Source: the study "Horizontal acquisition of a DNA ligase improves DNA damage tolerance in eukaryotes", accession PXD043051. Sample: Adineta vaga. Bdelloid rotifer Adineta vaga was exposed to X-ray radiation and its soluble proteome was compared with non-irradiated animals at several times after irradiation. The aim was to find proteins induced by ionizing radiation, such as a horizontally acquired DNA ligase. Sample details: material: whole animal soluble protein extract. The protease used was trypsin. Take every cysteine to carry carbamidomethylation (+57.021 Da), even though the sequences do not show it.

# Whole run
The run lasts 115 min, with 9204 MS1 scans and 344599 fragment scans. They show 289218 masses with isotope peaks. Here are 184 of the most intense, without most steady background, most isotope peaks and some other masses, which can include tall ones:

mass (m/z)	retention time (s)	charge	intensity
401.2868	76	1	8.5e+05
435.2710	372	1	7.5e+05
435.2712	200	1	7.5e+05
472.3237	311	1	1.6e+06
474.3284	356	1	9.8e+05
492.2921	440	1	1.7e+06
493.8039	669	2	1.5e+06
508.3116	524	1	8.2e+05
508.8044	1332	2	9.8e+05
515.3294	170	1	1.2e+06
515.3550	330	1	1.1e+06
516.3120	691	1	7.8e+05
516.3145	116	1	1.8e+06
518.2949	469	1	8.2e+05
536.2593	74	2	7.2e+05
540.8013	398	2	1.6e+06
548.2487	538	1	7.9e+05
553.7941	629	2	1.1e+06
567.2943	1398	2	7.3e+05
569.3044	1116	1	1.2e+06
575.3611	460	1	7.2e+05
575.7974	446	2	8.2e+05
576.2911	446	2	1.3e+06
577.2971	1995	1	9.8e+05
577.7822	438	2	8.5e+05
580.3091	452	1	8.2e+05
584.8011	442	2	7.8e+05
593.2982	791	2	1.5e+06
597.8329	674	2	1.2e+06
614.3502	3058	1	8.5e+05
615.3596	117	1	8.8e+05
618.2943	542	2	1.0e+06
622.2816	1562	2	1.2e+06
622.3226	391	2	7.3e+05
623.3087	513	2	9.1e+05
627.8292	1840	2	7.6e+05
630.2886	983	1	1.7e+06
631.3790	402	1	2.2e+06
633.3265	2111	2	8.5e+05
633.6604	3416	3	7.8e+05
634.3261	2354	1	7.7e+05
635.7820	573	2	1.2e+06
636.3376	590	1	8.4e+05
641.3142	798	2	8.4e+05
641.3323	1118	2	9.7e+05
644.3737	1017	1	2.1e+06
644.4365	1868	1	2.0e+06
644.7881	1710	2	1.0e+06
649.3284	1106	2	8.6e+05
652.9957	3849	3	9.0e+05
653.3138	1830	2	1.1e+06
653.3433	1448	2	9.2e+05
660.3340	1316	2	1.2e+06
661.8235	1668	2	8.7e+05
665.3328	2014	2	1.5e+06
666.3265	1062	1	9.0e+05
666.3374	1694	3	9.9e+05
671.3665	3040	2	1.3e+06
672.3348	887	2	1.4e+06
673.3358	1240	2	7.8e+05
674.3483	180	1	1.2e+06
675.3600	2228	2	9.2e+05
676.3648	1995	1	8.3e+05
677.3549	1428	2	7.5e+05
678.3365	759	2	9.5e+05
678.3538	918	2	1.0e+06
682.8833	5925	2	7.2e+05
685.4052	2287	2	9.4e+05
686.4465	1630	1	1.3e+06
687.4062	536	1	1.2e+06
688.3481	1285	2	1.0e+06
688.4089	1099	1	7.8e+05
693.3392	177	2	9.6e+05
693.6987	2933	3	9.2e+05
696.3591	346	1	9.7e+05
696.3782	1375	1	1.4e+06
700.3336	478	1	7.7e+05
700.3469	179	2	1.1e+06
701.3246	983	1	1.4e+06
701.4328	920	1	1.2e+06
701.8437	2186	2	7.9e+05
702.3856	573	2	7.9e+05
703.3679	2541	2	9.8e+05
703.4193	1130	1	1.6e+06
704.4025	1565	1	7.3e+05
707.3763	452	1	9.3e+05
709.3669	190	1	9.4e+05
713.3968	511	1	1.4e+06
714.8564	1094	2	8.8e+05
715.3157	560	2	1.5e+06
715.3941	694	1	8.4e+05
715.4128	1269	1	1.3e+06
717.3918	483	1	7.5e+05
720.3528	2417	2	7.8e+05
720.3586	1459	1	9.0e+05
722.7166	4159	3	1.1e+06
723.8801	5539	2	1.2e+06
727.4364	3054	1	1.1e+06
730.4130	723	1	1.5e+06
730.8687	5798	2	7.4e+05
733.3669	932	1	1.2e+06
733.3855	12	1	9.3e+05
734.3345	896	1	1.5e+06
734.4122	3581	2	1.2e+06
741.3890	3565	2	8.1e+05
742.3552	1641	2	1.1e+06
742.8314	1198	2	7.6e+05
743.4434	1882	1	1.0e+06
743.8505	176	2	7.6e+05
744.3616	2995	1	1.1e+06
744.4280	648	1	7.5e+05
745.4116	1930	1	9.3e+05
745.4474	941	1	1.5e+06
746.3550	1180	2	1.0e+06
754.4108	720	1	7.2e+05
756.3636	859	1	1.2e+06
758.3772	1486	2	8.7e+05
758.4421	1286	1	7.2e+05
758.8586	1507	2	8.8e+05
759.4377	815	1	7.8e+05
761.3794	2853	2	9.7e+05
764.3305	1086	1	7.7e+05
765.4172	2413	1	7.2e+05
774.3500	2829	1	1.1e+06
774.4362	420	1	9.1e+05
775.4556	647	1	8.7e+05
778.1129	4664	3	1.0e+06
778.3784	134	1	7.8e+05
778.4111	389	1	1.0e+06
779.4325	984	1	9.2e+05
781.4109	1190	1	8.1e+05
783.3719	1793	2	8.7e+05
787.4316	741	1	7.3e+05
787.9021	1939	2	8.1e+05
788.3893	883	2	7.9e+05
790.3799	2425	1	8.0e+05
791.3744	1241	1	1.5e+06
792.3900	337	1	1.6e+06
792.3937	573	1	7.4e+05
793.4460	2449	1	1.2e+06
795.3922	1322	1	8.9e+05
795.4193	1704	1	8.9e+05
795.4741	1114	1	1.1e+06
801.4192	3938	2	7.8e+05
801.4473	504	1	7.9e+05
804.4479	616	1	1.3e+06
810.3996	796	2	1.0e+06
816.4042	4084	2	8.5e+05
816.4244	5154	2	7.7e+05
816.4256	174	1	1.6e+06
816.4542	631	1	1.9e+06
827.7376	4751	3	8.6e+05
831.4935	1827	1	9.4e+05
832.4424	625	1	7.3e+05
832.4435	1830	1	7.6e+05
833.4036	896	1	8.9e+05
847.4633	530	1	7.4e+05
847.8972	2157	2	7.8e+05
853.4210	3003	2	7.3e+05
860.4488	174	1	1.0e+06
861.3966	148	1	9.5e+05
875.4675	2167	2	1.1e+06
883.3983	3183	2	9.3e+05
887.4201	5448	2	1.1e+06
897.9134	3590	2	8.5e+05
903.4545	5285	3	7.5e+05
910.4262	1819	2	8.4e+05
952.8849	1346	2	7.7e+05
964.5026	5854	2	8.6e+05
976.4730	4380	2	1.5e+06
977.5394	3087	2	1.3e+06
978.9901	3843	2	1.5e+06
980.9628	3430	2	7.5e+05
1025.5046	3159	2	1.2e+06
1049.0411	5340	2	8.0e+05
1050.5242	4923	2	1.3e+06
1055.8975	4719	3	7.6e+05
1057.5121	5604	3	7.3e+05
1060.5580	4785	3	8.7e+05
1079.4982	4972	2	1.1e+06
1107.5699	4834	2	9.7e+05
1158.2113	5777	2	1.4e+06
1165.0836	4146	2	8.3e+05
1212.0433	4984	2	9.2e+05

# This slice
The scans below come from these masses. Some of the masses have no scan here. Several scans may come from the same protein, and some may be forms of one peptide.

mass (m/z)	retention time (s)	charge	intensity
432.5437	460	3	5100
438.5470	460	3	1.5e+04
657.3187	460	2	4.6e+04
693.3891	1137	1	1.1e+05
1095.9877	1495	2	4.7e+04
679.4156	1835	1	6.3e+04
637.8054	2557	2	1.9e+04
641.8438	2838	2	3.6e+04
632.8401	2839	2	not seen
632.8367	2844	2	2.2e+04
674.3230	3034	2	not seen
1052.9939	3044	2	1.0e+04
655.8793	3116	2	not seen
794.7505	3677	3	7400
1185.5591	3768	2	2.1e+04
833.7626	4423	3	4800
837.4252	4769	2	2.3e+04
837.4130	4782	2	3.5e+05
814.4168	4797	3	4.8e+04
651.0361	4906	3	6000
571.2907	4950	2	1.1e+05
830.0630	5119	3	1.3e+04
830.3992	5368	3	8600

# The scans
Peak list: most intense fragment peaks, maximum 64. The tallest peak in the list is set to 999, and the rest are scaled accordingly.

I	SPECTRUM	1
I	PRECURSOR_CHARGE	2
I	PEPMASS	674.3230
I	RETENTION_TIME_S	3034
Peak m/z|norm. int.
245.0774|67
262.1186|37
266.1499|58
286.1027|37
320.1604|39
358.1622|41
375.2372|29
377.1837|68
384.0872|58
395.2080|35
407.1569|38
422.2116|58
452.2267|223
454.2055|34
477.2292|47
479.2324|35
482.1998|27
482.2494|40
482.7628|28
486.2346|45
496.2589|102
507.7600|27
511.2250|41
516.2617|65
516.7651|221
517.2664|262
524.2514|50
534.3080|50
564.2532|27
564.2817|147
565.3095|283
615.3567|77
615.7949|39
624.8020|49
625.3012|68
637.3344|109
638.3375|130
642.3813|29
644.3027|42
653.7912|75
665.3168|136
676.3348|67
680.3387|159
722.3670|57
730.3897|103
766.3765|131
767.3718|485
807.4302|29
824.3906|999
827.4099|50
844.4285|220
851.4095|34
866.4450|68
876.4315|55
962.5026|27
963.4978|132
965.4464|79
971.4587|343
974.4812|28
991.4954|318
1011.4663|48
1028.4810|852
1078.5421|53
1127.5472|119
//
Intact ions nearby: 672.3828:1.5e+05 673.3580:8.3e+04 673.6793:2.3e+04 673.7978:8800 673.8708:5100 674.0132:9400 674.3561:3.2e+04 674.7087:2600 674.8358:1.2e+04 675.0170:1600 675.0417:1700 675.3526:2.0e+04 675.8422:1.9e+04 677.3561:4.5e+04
Sequence: GYVGFGSDIGGYR - 99%
Protein: Uncharacterized protein (XAT740_LOCUS18395, A0A814P7E5, Adineta ricciae)
Peaks accounted for: 262.12 internal-GFG; 320.16 b3; 377.18 b4; 395.21 y3; 407.16 internal-FGSD; 452.23 y4; 477.23 y9-H2O++; 486.23 y9++; 496.26 a5; 524.25 b5; 564.28 y11++; 565.31 y5; 665.32 precursor-H2O++; 680.34 y6; 767.37 y7; 824.39 y8; 971.46 y9; 1011.47 y10-NH3; 1028.48 y10; 1127.55 y11

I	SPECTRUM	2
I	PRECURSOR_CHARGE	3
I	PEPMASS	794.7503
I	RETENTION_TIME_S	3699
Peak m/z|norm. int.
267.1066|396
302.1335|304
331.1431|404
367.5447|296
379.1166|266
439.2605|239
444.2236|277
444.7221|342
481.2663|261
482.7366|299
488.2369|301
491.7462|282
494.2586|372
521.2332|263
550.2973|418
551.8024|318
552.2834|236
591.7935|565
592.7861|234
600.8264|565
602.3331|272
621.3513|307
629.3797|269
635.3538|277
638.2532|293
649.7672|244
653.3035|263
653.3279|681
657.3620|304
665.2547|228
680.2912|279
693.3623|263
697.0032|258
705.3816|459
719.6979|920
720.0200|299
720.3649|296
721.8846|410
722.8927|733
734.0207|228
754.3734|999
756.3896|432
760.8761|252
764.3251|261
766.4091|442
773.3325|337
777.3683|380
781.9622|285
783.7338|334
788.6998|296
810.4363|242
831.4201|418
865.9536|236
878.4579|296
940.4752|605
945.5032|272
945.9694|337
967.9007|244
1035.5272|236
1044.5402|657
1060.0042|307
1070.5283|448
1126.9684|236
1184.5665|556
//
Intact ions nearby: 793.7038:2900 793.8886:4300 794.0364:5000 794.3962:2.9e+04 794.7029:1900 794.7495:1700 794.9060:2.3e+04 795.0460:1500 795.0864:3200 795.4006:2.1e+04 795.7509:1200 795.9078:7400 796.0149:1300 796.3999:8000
Sequence: ILHEAEGHVITIESVTSEVYR - 90%
Protein: Small nuclear ribonucleoprotein Sm D3 (EDS130_LOCUS12407, A0A816FFX7, Adineta ricciae)
Peaks accounted for: 444.22 b8++; 550.30 b10++; 591.79 y10++; 600.83 b11++; 653.33 y5; 657.36 b12++; 693.36 b6; 721.88 b13++; 754.37 y6; 756.39 b14-H2O++; 940.48 y8

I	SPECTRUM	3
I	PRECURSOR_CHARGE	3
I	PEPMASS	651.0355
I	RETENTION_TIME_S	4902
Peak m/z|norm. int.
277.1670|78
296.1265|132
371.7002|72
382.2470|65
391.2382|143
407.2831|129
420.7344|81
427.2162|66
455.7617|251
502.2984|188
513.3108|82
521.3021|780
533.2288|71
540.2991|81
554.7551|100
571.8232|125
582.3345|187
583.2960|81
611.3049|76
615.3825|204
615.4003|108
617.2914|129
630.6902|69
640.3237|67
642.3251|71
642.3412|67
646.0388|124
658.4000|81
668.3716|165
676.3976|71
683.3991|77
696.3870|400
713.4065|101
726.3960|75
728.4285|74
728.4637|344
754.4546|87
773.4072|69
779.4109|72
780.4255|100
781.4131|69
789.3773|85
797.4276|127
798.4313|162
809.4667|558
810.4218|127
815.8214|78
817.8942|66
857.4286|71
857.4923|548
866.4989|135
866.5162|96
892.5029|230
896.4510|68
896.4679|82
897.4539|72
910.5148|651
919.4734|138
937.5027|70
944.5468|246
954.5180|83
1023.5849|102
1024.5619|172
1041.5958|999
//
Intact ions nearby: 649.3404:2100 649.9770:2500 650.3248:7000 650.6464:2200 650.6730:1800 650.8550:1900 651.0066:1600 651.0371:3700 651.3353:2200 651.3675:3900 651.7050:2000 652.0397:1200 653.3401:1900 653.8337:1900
Sequence: IALHFNLTPSELLQLNK - 99%
Protein: LysM domain-containing protein (XAT740_LOCUS25452, A0A814YZ40, Adineta ricciae)
Peaks accounted for: 427.22 internal-PSEL; 455.76 b8++; 502.30 y4; 521.30 y9++; 540.30 internal-PSELL; 571.82 y10++; 582.33 b5; 615.38 y5; 696.39 b6; 728.46 y6; 780.43 b14-H2O++; 809.47 b7; 892.50 b8-H2O; 910.51 b8; 944.55 y8; 1023.58 y9-H2O; 1024.56 y9-NH3; 1041.60 y9

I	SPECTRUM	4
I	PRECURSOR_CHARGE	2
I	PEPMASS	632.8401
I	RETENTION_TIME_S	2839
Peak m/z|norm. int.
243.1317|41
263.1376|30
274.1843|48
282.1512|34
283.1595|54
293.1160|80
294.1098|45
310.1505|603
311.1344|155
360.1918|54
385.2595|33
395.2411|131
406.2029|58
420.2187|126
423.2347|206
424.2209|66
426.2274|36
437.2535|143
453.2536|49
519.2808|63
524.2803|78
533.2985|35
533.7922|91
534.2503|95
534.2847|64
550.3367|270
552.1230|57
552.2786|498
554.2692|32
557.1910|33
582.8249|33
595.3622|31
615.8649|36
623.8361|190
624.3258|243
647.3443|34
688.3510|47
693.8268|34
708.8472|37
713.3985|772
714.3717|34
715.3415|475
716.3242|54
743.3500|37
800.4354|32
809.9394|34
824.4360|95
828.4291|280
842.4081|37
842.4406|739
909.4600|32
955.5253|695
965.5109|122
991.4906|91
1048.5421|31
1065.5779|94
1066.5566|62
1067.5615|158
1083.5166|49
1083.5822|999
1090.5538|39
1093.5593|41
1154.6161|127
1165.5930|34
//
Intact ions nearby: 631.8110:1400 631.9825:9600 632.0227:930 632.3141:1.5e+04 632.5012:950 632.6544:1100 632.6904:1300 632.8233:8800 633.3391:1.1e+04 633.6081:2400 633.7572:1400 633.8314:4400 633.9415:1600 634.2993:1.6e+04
Sequence: no confident match

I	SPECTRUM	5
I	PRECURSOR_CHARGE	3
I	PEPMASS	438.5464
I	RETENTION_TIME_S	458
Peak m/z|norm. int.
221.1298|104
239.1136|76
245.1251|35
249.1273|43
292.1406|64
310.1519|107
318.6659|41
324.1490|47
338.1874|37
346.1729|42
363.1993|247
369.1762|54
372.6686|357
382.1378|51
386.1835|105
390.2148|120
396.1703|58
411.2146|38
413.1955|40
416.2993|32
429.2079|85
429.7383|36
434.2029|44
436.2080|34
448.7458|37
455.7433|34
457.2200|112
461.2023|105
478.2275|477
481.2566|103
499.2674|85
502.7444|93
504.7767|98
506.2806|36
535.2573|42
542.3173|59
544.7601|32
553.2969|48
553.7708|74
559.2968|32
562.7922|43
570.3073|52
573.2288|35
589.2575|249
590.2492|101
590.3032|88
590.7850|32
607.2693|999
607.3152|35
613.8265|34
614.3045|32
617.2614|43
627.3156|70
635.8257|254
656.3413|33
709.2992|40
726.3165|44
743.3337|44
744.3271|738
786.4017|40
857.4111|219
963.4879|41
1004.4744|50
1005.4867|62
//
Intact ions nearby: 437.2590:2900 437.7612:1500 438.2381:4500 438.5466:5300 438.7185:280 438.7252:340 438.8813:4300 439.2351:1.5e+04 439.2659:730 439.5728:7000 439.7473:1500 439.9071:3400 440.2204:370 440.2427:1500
Sequence: AHTFIHEDTSR - 99%
Protein: Uncharacterized protein (XAT740_LOCUS18395, A0A814P7E5, Adineta ricciae)
Peaks accounted for: 239.11 internal-HT; 245.13 y2-NH3; 292.14 b3-H2O; 310.15 b3; 346.17 y3-NH3; 363.20 y3; 372.67 y6++; 382.14 internal-HED; 386.18 internal-HTF; 429.21 y7++; 457.22 b4; 461.20 y4-NH3; 478.23 y4; 499.27 internal-HTFI; 502.74 y8++; 544.76 y9-NH3++; 570.31 b5; 589.26 y5-H2O; 590.25 y5-NH3; 607.27 y5; 726.32 y6-H2O; 744.33 y6; 857.41 y7; 1004.47 y8; 1005.49 y8 isotope

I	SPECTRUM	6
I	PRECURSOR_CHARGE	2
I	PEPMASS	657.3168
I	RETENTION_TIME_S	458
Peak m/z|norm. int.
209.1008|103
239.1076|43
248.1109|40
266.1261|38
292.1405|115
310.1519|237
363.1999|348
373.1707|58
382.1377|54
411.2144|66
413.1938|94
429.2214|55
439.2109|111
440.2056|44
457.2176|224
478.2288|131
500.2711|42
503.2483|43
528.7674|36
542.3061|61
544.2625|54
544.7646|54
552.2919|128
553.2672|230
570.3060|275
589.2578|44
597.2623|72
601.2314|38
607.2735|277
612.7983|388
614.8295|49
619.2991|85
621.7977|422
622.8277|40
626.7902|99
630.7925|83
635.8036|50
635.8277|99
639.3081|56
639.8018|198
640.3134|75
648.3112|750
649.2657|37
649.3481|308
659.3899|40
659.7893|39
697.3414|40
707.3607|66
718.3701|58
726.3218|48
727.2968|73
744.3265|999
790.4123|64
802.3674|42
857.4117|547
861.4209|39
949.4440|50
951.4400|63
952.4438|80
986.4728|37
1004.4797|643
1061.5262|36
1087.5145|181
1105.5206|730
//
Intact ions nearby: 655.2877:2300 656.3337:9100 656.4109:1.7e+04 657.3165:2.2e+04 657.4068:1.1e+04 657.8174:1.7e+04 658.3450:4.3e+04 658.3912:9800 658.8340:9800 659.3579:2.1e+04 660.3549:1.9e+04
The same neutral mass as scan 5, in a different charge state and at about the same time. Shared peaks include scan 5's b4, b5, y3, y4, y5, y6, y7 and y8.
Sequence: AHTFIHEDTSR - 99%
Protein: Uncharacterized protein (XAT740_LOCUS18395, A0A814P7E5, Adineta ricciae)
Peaks accounted for: 209.10 b2; 292.14 b3-H2O; 310.15 b3; 363.20 y3; 382.14 internal-HED; 429.22 a4; 439.21 b4-H2O; 457.22 b4; 478.23 y4; 542.31 a5; 544.26 y9-H2O++; 544.76 y9-NH3++; 552.29 b5-H2O; 553.27 y9++; 570.31 b5; 589.26 y5-H2O; 607.27 y5; 612.80 y10-H2O++; 621.80 y10++; 648.31 precursor-H2O++; 707.36 b6; 726.32 y6-H2O; 727.30 y6-NH3; 744.33 y6; 857.41 y7; 951.44 b8; 986.47 y8-H2O; 1004.48 y8; 1087.51 y9-H2O; 1105.52 y9

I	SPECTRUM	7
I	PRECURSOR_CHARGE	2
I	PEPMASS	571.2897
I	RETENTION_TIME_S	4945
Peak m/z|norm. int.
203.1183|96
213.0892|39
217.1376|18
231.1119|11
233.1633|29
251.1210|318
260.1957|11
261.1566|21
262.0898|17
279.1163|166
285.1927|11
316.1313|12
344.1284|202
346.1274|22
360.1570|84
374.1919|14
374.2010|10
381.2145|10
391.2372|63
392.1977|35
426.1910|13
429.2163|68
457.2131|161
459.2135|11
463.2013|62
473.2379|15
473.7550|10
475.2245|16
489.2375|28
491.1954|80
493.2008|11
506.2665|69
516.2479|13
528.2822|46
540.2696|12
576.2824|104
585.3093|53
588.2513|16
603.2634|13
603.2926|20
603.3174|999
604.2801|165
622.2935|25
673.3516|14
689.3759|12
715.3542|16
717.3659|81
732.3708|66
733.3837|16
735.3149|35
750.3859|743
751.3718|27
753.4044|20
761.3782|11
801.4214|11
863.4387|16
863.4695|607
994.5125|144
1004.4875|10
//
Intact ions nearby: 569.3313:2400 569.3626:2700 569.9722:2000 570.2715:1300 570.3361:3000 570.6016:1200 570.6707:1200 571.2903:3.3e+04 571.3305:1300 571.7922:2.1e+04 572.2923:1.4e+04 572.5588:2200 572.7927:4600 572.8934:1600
Sequence: FMIFPDMLK - 99%
Protein: Small nuclear ribonucleoprotein Sm D3 (EDS130_LOCUS12407, A0A816FFX7, Adineta ricciae)
Peaks accounted for: 213.09 internal-PD; 251.12 a2; 260.20 y2; 279.12 b2; 344.13 internal-PDM; 360.16 internal-FPD; 374.19 b3-H2O; 391.24 y3; 392.20 b3; 457.21 internal-PDML; 473.24 internal-IFPD; 489.24 y4-NH3; 491.20 internal-FPDM; 506.27 y4; 585.31 y5-H2O; 603.32 y5; 732.37 y6-H2O; 750.39 y6; 863.47 y7; 994.51 y8

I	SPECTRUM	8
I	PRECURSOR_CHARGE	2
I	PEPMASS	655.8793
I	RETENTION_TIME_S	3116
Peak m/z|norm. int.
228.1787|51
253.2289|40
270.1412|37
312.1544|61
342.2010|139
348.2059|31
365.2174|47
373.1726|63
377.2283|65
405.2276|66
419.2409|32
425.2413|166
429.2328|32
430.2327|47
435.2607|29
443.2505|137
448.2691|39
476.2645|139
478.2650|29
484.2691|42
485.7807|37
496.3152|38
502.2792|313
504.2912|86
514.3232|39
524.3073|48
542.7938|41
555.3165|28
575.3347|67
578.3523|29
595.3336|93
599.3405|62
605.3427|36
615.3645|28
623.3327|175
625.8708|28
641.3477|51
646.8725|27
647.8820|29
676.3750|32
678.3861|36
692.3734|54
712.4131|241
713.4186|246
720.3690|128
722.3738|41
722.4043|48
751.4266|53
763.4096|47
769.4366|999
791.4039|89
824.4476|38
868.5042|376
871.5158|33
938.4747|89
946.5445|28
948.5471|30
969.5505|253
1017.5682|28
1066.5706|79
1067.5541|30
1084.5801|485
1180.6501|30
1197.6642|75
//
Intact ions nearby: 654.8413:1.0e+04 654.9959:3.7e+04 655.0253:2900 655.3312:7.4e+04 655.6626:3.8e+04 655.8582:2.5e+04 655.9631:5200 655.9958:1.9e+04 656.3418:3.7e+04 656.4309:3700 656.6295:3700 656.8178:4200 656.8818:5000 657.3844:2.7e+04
Sequence: LLDTVGPIHAFK - 95%
Protein: Uncharacterized protein (XAT740_LOCUS18395, A0A814P7E5, Adineta ricciae)
Peaks accounted for: 342.20 b3; 348.21 internal-PIH; 365.22 y3; 373.17 internal-DTVG; 405.23 internal-GPIH; 419.24 internal-PIHA; 425.24 b4-H2O; 429.23 internal-LDTV; 443.25 b4; 484.27 y4-H2O; 502.28 y4; 524.31 b5-H2O; 542.79 y10++; 599.34 b6; 615.36 y5; 646.87 precursor-H2O++; 678.39 b7-H2O; 712.41 y6; 769.44 y7; 868.50 y8; 946.54 b9; 969.55 y9; 1017.57 b10; 1066.57 y10-H2O; 1067.55 y10-NH3; 1084.58 y10; 1180.65 y11-NH3; 1197.66 y11

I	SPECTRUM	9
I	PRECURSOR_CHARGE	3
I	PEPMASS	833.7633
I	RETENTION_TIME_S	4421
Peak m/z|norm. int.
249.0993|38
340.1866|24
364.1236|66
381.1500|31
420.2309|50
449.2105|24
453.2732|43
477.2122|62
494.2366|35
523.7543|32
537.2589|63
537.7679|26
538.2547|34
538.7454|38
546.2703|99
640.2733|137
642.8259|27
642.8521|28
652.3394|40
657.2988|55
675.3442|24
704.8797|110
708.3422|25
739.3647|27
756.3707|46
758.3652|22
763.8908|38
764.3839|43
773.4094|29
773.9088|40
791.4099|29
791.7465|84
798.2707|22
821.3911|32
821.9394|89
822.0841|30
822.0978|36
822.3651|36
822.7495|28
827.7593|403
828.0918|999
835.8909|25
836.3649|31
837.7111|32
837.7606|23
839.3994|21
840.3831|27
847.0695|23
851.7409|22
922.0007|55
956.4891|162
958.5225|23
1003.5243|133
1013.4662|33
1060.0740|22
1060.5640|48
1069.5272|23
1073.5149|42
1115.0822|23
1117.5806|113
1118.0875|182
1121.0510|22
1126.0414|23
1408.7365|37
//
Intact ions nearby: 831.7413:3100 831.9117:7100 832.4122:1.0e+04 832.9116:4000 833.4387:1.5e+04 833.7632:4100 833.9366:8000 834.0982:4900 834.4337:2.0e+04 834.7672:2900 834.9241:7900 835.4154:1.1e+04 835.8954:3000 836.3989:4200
Sequence: QHDIYVTPHPIEIPYYLCIK - 99%
Protein: LysM domain-containing protein (XAT740_LOCUS25452, A0A814YZ40, Adineta ricciae)
Peaks accounted for: 249.10 b2-NH3; 340.19 internal-PIE; 364.12 b3-NH3; 381.15 b3; 420.23 y3; 453.27 internal-PIEI; 477.21 b4-NH3; 494.24 b4; 537.26 b9-H2O++; 546.27 b9++; 640.27 b5-NH3; 642.83 b11-NH3++; 657.30 b5; 704.88 y11++; 756.37 b6; 763.89 b13-NH3++; 773.41 y12++; 773.91 y12++ isotope; 821.94 y13++; 827.76 precursor-H2O+++; 828.09 precursor-NH3+++; 839.40 b7-H2O; 840.38 b7-NH3; 922.00 y15++; 956.49 y7; 1003.52 y16++; 1060.07 y17++; 1073.51 b9-H2O; 1117.58 y18++; 1118.09 y18++ isotope; 1408.74 y11

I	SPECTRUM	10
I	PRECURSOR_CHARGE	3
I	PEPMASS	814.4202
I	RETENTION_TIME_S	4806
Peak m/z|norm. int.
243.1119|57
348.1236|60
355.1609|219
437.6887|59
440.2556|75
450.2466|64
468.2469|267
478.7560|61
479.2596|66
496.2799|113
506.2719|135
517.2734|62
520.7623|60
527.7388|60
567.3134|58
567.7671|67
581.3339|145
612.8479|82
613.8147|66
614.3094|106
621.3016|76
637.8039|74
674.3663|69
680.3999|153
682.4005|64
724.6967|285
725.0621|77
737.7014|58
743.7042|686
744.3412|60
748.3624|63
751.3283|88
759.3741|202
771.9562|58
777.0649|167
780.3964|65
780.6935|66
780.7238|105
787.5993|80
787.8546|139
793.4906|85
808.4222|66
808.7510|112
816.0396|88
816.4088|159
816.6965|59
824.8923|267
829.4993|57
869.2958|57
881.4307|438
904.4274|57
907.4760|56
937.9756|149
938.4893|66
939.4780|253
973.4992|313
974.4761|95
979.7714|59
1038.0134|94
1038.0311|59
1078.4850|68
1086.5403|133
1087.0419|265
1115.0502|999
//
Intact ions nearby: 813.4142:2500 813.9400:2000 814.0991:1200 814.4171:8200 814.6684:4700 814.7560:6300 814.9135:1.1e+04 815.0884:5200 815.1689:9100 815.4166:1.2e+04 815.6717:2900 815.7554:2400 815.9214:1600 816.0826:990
Sequence: no reliable match

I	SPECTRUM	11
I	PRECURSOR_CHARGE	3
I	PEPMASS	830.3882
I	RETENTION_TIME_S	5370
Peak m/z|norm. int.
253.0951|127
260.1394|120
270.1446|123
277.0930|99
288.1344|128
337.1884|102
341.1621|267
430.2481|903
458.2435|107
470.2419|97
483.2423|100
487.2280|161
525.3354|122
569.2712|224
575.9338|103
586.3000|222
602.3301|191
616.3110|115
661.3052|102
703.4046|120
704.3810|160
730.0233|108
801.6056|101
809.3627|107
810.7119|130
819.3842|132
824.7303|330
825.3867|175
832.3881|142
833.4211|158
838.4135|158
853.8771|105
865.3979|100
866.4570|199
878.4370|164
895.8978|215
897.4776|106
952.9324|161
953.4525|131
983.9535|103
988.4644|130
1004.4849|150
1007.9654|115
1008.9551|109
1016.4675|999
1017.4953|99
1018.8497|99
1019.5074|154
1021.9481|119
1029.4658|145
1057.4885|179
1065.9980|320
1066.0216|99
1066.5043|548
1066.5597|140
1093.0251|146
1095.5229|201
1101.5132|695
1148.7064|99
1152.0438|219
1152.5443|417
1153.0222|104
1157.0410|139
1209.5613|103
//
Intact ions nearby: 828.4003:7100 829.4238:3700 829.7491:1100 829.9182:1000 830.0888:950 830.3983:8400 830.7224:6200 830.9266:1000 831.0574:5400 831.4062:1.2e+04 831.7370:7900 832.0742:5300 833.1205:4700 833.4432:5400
Sequence: WTAVGALSSFMENGGN[Deamidated]GEHLPWK - 80%
Protein: a variant or close relative of Uncharacterized protein (XAT740_LOCUS18395, A0A814P7E5, Adineta ricciae), if the peptide is right
Peaks accounted for: 260.14 a2; 288.13 b2; 341.16 b3-H2O; 430.25 y3; 458.24 b4; 586.30 b6; 661.31 y12-NH3++; 824.73 precursor-NH3+++; 866.46 y7; 895.90 y16++; 1007.97 y19-NH3++; 1016.47 y19++; 1021.95 b20-NH3++; 1057.49 y20-NH3++; 1066.00 y20++; 1066.50 y20++ isotope; 1093.03 y21-NH3++; 1095.52 y10; 1101.51 y21++; 1152.04 y22++; 1152.54 y22++ isotope; 1209.56 y11

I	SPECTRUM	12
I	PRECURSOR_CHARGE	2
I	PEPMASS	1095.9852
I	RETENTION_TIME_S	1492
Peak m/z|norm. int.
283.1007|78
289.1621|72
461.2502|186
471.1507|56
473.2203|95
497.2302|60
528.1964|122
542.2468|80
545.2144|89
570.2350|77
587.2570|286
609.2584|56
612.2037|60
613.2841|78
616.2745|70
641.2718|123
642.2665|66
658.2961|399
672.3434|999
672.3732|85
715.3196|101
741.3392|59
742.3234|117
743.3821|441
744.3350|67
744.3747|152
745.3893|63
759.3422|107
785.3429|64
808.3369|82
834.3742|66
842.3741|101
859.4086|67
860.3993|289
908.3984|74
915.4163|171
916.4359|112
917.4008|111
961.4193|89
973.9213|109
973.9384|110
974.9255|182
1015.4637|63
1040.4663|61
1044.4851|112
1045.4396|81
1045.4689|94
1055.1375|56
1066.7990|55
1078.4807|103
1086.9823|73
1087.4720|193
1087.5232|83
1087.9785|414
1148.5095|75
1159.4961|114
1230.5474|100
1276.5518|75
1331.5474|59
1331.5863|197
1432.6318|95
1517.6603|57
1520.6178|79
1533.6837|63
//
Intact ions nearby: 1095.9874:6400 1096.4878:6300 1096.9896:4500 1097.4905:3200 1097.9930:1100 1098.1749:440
Sequence: no confident match

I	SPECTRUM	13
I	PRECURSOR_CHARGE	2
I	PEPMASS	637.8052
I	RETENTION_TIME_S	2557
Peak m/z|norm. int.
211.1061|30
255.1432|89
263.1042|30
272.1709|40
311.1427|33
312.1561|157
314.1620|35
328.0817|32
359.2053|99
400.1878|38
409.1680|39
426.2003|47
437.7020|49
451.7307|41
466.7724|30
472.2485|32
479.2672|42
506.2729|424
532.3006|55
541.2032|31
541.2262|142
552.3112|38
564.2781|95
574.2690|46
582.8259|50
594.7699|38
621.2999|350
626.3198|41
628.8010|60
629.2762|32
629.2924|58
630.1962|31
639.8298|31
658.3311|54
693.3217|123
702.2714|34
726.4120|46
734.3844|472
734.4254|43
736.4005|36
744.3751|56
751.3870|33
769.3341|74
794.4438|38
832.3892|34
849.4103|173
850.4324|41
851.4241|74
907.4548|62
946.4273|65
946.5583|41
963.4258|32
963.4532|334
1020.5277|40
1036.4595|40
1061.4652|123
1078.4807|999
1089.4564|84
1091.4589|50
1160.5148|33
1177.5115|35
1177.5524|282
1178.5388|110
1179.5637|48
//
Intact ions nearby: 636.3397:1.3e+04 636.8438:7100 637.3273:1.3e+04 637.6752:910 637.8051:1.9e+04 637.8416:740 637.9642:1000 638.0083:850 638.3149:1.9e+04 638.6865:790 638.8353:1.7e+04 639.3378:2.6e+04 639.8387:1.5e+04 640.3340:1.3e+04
Sequence: PVDNDLDFSPR - 99%
Protein: Uncharacterized protein (XAT740_LOCUS18395, A0A814P7E5, Adineta ricciae)
Peaks accounted for: 255.14 y2-NH3; 263.10 internal-DF; 272.17 y2; 312.16 b3; 359.21 y3; 409.17 b4-NH3; 426.20 b4; 506.27 y4; 541.23 b5; 621.30 y5; 628.80 precursor-H2O++; 629.29 precursor-NH3++; 734.38 y6; 769.33 b7; 832.39 y7-NH3; 849.41 y7; 946.43 y8-NH3; 963.45 y8; 1078.48 y9; 1160.51 y10-NH3; 1177.55 y10

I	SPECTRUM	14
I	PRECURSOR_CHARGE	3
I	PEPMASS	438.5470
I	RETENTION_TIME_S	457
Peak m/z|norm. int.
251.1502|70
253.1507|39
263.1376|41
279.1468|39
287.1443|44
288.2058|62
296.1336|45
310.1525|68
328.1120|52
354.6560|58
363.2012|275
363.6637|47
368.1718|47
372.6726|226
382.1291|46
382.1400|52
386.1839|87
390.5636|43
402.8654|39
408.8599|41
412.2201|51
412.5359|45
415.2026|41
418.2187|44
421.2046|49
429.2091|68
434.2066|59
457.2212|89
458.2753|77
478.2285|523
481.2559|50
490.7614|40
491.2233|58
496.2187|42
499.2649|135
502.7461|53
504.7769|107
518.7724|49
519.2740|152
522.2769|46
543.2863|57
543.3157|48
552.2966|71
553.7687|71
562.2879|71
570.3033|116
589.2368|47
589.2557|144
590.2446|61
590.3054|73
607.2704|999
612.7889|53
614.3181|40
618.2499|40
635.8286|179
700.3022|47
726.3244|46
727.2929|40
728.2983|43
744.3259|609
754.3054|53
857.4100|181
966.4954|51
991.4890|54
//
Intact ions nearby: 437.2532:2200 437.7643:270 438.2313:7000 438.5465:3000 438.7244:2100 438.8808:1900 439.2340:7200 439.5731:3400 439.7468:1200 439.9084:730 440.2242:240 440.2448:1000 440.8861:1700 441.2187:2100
Same neutral mass as scan 6, in a different charge state and at about the same time. Recurring here: that scan's b3, b4, b5, y3, y4, y5, y6 and y7.
Sequence: AHTFIHEDTSR - 99%
Protein: Uncharacterized protein (XAT740_LOCUS18395, A0A814P7E5, Adineta ricciae)
Peaks accounted for: 251.15 internal-IH; 310.15 b3; 363.20 y3; 363.66 y6-H2O++; 368.17 internal-HTF-H2O; 372.67 y6++; 382.14 internal-HED; 386.18 internal-HTF; 429.21 y7++; 457.22 b4; 478.23 y4; 499.26 internal-HTFI; 502.75 y8++; 552.30 b5-H2O; 570.30 b5; 589.26 y5-H2O; 590.24 y5-NH3; 607.27 y5; 612.79 y10-H2O++; 726.32 y6-H2O; 727.29 y6-NH3; 744.33 y6; 857.41 y7

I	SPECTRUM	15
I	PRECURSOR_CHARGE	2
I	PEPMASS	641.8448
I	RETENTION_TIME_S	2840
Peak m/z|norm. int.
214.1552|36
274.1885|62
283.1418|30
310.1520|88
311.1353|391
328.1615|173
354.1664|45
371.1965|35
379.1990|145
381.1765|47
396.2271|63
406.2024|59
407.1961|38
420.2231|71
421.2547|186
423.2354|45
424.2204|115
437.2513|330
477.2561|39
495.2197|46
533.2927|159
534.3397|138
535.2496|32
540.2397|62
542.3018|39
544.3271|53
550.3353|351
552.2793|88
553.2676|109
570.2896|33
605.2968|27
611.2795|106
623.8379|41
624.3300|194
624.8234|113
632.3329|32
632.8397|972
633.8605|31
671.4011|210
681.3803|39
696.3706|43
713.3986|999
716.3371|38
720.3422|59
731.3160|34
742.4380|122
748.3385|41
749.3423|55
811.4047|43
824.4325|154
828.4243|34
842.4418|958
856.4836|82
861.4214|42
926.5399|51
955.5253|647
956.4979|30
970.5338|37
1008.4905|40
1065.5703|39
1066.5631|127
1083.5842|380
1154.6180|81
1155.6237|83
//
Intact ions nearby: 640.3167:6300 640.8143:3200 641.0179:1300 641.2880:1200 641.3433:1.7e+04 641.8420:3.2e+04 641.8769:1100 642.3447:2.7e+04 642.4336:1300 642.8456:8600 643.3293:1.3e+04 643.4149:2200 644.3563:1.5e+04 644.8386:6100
Sequence: QAQLEYIYVR - 99%
Protein: Small nuclear ribonucleoprotein Sm D3 (EDS130_LOCUS12407, A0A816FFX7, Adineta ricciae)
Peaks accounted for: 274.19 y2; 310.15 b3-H2O; 311.14 b3-NH3; 328.16 b3; 420.22 y3-NH3; 423.24 b4-H2O; 424.22 b4-NH3; 437.25 y3; 533.29 y8-H2O++; 550.34 y4; 552.28 b5-H2O; 553.27 b5-NH3; 570.29 b5; 632.84 precursor-H2O++; 696.37 y5-NH3; 713.40 y5; 824.43 y6-H2O; 828.42 b7-H2O; 842.44 y6; 955.53 y7; 1065.57 y8-H2O; 1066.56 y8-NH3; 1083.58 y8; 1154.62 y9; 1155.62 y9 isotope

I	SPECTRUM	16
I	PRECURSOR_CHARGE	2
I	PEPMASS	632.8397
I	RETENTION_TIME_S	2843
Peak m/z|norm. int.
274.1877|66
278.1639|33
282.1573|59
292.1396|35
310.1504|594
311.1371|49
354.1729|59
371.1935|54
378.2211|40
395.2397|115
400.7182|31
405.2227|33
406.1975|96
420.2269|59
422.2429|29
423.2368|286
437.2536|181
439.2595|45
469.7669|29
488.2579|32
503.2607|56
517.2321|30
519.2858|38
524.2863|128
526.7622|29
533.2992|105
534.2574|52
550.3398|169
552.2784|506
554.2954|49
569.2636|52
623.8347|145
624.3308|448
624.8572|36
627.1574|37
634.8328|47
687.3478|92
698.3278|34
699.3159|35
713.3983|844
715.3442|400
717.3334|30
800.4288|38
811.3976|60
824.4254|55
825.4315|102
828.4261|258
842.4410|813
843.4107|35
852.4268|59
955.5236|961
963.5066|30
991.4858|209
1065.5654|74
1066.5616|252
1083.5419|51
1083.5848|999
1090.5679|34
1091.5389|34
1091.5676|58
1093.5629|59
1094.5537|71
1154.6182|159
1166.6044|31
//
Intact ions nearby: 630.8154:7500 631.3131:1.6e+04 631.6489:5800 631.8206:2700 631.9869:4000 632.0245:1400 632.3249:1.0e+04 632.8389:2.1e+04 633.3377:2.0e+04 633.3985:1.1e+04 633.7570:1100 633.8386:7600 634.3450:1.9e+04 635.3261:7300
Sequence: no peptide assigned

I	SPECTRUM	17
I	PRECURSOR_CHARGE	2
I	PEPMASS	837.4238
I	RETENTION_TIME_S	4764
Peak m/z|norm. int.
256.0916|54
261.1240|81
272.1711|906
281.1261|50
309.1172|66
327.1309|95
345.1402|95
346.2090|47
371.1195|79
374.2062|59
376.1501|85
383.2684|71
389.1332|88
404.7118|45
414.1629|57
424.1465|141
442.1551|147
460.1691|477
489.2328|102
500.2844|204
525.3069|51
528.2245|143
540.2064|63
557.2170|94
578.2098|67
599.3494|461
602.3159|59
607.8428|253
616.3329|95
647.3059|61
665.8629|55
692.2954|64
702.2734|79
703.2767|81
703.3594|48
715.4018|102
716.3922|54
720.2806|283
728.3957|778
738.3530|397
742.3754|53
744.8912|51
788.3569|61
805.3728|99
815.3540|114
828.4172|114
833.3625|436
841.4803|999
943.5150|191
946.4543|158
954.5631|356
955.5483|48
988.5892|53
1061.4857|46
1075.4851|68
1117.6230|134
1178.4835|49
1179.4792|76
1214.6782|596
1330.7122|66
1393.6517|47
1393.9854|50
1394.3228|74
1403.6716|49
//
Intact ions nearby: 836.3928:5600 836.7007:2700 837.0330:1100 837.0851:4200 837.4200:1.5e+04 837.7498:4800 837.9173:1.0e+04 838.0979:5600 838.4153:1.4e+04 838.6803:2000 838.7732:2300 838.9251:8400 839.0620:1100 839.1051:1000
Sequence: ADGTDPYIIEVLDPR - 99%
Protein: Uncharacterized protein (XAT740_LOCUS18395, A0A814P7E5, Adineta ricciae)
Peaks accounted for: 261.12 internal-PY; 272.17 y2; 327.13 b4-H2O; 345.14 b4; 374.21 internal-PYI; 376.15 internal-DPY; 389.13 internal-DGTD; 442.16 b5-H2O; 460.17 b5; 489.23 internal-DPYI; 500.28 y4; 557.22 b6; 599.35 y5; 607.84 y10++; 616.33 internal-PYIIE; 702.27 b7-H2O; 715.40 internal-PYIIEV; 720.28 b7; 728.40 y6; 805.37 a8; 815.35 b8-H2O; 828.42 precursor-H2O++; 833.36 b8; 841.48 y7; 946.45 b9; 954.56 y8; 1075.49 b10; 1117.62 y9; 1214.68 y10

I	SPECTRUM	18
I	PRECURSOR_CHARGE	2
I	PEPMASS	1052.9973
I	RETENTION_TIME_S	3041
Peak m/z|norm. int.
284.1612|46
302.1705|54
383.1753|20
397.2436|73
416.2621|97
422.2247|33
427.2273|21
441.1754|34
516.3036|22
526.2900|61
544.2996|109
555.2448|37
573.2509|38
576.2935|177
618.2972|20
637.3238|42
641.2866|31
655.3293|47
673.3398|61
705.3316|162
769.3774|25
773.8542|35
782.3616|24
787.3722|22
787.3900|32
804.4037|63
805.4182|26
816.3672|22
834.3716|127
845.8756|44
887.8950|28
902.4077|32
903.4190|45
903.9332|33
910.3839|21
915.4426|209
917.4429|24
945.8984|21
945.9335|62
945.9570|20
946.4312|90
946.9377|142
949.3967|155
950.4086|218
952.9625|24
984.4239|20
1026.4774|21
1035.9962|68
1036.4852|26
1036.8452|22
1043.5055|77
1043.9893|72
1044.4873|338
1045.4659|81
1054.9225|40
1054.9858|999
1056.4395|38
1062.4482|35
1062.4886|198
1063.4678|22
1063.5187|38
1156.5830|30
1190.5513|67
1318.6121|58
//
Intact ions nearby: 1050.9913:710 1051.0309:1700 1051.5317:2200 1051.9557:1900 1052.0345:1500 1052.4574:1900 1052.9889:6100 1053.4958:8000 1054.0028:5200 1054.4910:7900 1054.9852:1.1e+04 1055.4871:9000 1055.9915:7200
Sequence: TLSIEENQQLDEECLQR - 99%
Protein: LysM domain-containing protein (XAT740_LOCUS25452, A0A814YZ40, Adineta ricciae)
Peaks accounted for: 284.16 b3-H2O; 302.17 b3; 397.24 b4-H2O; 416.26 y3; 516.30 a5; 526.29 b5-H2O; 544.30 b5; 576.29 y4; 655.33 b6-H2O; 673.34 b6; 705.33 y5; 769.38 b7-H2O; 787.39 b7; 816.37 y6-H2O; 834.37 y6; 845.88 y13++; 902.41 y14++; 915.44 b8; 945.93 y15++; 946.43 y15++ isotope; 946.94 y15++ 2nd isotope; 949.40 y7; 1026.48 b9-NH3; 1043.51 b9; 1043.99 precursor-H2O++; 1044.49 precursor-NH3++; 1045.47 y8-NH3; 1062.49 y8; 1156.58 b10; 1190.55 y9; 1318.61 y10

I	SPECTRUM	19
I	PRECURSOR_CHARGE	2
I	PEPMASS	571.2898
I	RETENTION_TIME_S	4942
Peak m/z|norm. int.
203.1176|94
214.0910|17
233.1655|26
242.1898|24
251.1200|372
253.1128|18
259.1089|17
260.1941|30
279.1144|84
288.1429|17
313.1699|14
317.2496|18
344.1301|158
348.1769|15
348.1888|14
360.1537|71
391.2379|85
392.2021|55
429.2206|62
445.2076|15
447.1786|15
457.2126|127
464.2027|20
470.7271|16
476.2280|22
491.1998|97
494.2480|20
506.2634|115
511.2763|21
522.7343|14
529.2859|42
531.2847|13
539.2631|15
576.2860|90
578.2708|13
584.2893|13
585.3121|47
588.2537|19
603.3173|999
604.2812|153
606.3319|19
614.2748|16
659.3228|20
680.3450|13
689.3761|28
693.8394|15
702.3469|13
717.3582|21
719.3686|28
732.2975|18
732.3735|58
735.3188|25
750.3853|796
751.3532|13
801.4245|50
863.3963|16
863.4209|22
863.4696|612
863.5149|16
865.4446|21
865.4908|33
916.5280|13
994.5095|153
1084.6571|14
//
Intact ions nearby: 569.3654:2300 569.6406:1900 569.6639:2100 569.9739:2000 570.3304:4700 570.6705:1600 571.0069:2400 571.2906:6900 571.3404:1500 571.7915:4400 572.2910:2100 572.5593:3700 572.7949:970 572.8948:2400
Same precursor as scan 7 and at about the same time. Shared peaks include that scan's b3, y2, y3, y4, y5, y6, y7 and y8.
Sequence: FMIFPDMLK - 99%
Protein: Small nuclear ribonucleoprotein Sm D3 (EDS130_LOCUS12407, A0A816FFX7, Adineta ricciae)
Peaks accounted for: 251.12 a2; 260.19 y2; 279.11 b2; 344.13 internal-PDM; 360.15 internal-FPD; 391.24 y3; 392.20 b3; 457.21 internal-PDML; 506.26 y4; 511.28 a4; 539.26 b4; 585.31 y5-H2O; 603.32 y5; 732.37 y6-H2O; 750.39 y6; 751.35 b6; 863.47 y7; 994.51 y8

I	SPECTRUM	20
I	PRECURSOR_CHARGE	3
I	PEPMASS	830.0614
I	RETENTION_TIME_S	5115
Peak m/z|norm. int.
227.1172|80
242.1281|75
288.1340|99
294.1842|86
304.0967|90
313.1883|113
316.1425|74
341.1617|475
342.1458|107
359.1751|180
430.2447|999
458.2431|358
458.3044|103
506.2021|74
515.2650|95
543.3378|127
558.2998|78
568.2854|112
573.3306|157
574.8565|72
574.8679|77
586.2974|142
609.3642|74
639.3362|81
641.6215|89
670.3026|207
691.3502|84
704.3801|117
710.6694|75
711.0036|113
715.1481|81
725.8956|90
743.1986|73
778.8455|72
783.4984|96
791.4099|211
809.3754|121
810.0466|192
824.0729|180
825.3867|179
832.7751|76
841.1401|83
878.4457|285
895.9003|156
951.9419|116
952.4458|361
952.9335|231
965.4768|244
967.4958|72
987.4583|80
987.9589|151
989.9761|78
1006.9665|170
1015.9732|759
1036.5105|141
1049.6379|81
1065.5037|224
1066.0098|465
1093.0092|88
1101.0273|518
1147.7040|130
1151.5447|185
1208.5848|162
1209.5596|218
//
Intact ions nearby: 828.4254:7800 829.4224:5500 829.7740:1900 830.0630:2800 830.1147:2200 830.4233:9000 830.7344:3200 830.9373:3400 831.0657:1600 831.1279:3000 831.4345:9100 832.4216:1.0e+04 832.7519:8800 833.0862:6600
Sequence: WTAVGALSSFMENGGNGEHLPWK - 90%
Protein: a variant or close relative of Uncharacterized protein (XAT740_LOCUS18395, A0A814P7E5, Adineta ricciae)
Peaks accounted for: 288.13 b2; 341.16 b3-H2O; 359.18 b3; 430.24 y3; 458.24 b4; 515.27 b5; 543.34 y4; 558.30 a6; 568.29 b6-H2O; 586.30 b6; 710.67 y20+++; 711.00 y20+++ isotope; 791.41 y6-H2O; 824.07 precursor-H2O+++; 951.94 y17++; 987.46 y18++; 987.96 y18++ isotope; 1006.97 y19-H2O++; 1015.97 y19++; 1065.50 y20++; 1066.01 y20++ isotope; 1101.03 y21++; 1151.54 b11; 1208.58 y11

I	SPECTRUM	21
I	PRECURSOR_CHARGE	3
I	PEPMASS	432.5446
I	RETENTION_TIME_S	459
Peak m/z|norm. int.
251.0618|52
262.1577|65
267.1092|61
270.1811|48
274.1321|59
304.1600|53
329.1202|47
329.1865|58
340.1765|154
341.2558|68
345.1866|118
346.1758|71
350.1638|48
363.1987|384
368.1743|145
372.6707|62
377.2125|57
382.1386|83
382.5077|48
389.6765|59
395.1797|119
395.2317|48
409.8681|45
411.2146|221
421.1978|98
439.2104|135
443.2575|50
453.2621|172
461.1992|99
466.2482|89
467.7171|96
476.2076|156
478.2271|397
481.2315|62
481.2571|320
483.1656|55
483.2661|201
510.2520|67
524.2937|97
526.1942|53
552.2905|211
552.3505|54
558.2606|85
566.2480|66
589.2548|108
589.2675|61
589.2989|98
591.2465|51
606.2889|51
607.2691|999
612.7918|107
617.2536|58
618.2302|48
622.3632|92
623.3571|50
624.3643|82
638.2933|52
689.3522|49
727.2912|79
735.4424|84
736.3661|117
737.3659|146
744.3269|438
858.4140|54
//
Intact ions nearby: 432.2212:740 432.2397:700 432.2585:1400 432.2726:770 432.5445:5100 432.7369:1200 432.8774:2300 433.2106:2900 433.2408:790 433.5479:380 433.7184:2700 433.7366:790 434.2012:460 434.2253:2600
Compared with scan 5, this peptide measures about 18.01 Da lighter. Shared peaks include scan 5's y3, y4, y5, y6 and y6++. Moved by the same mass: that scan's b4 to 439.21, b5 to 552.29.
Sequence: AHT[Dehydrated]FIHEDTSR - 85%
Protein: Uncharacterized protein (XAT740_LOCUS18395, A0A814P7E5, Adineta ricciae)
Peaks accounted for: 267.11 internal-HE; 274.13 b3-H2O; 345.19 y3-H2O; 346.18 y3-NH3; 350.16 internal-HT[Dehydrated]F-H2O; 363.20 y3; 368.17 internal-HT[Dehydrated]F; 372.67 y6++; 382.14 internal-HED; 411.21 a4; 421.20 b4-H2O; 439.21 b4; 461.20 y4-NH3; 478.23 y4; 481.26 internal-HT[Dehydrated]FI; 552.29 b5; 589.25 y5-H2O; 607.27 y5; 612.79 y10++; 689.35 b6; 744.33 y6

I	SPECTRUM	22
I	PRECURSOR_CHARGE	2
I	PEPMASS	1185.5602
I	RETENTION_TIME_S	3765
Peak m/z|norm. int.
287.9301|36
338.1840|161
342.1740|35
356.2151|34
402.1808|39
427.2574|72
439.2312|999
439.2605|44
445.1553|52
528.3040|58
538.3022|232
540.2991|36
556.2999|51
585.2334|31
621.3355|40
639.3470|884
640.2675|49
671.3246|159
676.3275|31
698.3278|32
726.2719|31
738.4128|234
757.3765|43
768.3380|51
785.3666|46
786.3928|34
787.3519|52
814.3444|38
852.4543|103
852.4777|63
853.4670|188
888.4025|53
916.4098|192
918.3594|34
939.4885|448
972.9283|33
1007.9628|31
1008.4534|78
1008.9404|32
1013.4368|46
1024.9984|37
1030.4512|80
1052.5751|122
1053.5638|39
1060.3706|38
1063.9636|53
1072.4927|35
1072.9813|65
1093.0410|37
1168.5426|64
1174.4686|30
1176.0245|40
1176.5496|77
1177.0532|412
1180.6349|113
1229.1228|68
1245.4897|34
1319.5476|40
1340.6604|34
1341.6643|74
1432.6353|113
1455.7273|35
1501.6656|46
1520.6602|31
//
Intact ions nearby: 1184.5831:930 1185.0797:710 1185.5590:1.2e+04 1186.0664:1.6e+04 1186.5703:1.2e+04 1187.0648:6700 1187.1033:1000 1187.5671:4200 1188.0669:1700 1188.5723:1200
Sequence: LIEAEDNMNCQLSNVTVTYR - 99%
Protein: Small nuclear ribonucleoprotein Sm D3 (EDS130_LOCUS12407, A0A816FFX7, Adineta ricciae)
Peaks accounted for: 338.18 y2; 356.22 b3; 402.18 internal-CQL; 427.26 b4; 439.23 y3; 445.16 internal-EAED; 528.30 a5; 538.30 y4; 556.30 b5; 621.34 y5-H2O; 639.35 y5; 671.32 b6; 738.41 y6; 757.38 a7; 768.34 b7-NH3; 785.37 b7; 852.45 y7; 916.41 b8; 939.49 y8; 1007.96 y17++; 1013.44 b9-NH3; 1030.45 b9; 1052.58 y9; 1063.96 y18-NH3++; 1072.49 y18++; 1176.55 precursor-H2O++; 1177.05 precursor-NH3++; 1180.63 y10; 1340.66 y11

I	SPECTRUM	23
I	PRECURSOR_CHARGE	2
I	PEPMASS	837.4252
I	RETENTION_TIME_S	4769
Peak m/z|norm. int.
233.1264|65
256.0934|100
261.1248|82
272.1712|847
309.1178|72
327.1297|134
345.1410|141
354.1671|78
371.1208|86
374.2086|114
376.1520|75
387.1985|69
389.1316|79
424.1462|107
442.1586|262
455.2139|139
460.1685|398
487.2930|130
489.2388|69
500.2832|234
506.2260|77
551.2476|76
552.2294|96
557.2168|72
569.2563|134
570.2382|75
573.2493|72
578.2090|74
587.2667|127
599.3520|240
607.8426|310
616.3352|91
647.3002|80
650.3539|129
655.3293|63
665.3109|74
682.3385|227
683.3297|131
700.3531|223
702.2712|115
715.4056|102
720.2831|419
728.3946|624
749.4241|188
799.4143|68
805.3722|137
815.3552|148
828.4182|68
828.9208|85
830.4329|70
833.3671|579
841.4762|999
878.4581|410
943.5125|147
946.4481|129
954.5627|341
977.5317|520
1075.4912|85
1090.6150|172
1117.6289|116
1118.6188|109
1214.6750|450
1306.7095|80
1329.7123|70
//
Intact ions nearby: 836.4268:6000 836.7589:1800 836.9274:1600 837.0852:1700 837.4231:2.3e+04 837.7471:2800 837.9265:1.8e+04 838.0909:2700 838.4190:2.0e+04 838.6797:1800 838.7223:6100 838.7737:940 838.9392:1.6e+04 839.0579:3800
Same precursor as scan 17 and at about the same time. Recurring here: scan 17's y4, y5, y6, y7, y8, y9, y10 and y10++.
Sequence: ADGTDPYIIEVLDPR - 99%
Protein: Uncharacterized protein (XAT740_LOCUS18395, A0A814P7E5, Adineta ricciae)
Peaks accounted for: 233.13 internal-PY-CO; 261.12 internal-PY; 272.17 y2; 327.13 b4-H2O; 345.14 b4; 374.21 internal-PYI; 376.15 internal-DPY; 387.20 y3; 389.13 internal-DGTD; 442.16 b5-H2O; 460.17 b5; 487.29 internal-PYII; 500.28 y4; 557.22 b6; 599.35 y5; 607.84 y10++; 616.34 internal-PYIIE; 702.27 b7-H2O; 715.41 internal-PYIIEV; 720.28 b7; 728.39 y6; 805.37 a8; 815.36 b8-H2O; 828.42 precursor-H2O++; 828.92 precursor-H2O++ isotope; 833.37 b8; 841.48 y7; 946.45 b9; 954.56 y8; 1075.49 b10; 1117.63 y9; 1214.68 y10; 1329.71 y11

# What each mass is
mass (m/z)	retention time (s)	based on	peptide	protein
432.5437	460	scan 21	AHT[Dehydrated]FIHEDTSR	Uncharacterized protein (A0A814P7E5)
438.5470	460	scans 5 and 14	AHTFIHEDTSR	Uncharacterized protein (A0A814P7E5)
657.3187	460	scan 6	AHTFIHEDTSR	Uncharacterized protein (A0A814P7E5)
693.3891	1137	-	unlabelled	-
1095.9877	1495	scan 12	unlabelled	-
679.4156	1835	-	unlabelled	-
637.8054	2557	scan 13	PVDNDLDFSPR	Uncharacterized protein (A0A814P7E5)
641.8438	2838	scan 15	QAQLEYIYVR	Small nuclear ribonucleoprotein Sm D3 (A0A816FFX7)
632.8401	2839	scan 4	unlabelled	-
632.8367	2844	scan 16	unlabelled	-
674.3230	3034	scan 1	GYVGFGSDIGGYR	Uncharacterized protein (A0A814P7E5)
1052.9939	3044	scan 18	TLSIEENQQLDEECLQR	LysM domain-containing protein (A0A814YZ40)
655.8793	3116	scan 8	LLDTVGPIHAFK	Uncharacterized protein (A0A814P7E5)
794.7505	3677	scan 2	ILHEAEGHVITIESVTSEVYR	Small nuclear ribonucleoprotein Sm D3 (A0A816FFX7)
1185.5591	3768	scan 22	LIEAEDNMNCQLSNVTVTYR	Small nuclear ribonucleoprotein Sm D3 (A0A816FFX7)
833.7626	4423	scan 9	QHDIYVTPHPIEIPYYLCIK	LysM domain-containing protein (A0A814YZ40)
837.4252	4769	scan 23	ADGTDPYIIEVLDPR	Uncharacterized protein (A0A814P7E5)
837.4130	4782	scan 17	ADGTDPYIIEVLDPR	Uncharacterized protein (A0A814P7E5)
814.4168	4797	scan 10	unlabelled	-
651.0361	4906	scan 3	IALHFNLTPSELLQLNK	LysM domain-containing protein (A0A814YZ40)
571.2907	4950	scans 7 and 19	FMIFPDMLK	Small nuclear ribonucleoprotein Sm D3 (A0A816FFX7)
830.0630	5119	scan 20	WTAVGALSSFMENGGNGEHLPWK	a variant or close relative of Uncharacterized protein (A0A814P7E5)
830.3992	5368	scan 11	WTAVGALSSFMENGGN[Deamidated]GEHLPWK (uncertain)	a variant or close relative of Uncharacterized protein (A0A814P7E5), if the peptide is right

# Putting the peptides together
- Scans 1, 5, 6, 8, 13, 14, 17, 20, 21 and 23: 6 peptides of Uncharacterized protein (XAT740_LOCUS18395, A0A814P7E5, Adineta ricciae) or of its close relatives. Scan 11 may belong here too.
- Scans 2, 7, 15, 19 and 22: 4 peptides of Small nuclear ribonucleoprotein Sm D3 (EDS130_LOCUS12407, A0A816FFX7, Adineta ricciae). These scans cover residues 9-29, 32-51, 55-64 and 70-78 of its 148 residues.
- Scans 3, 9 and 18: 3 peptides of LysM domain-containing protein (XAT740_LOCUS25452, A0A814YZ40, Adineta ricciae). These scans cover residues 82-98, 228-244 and 445-464 of its 623 residues.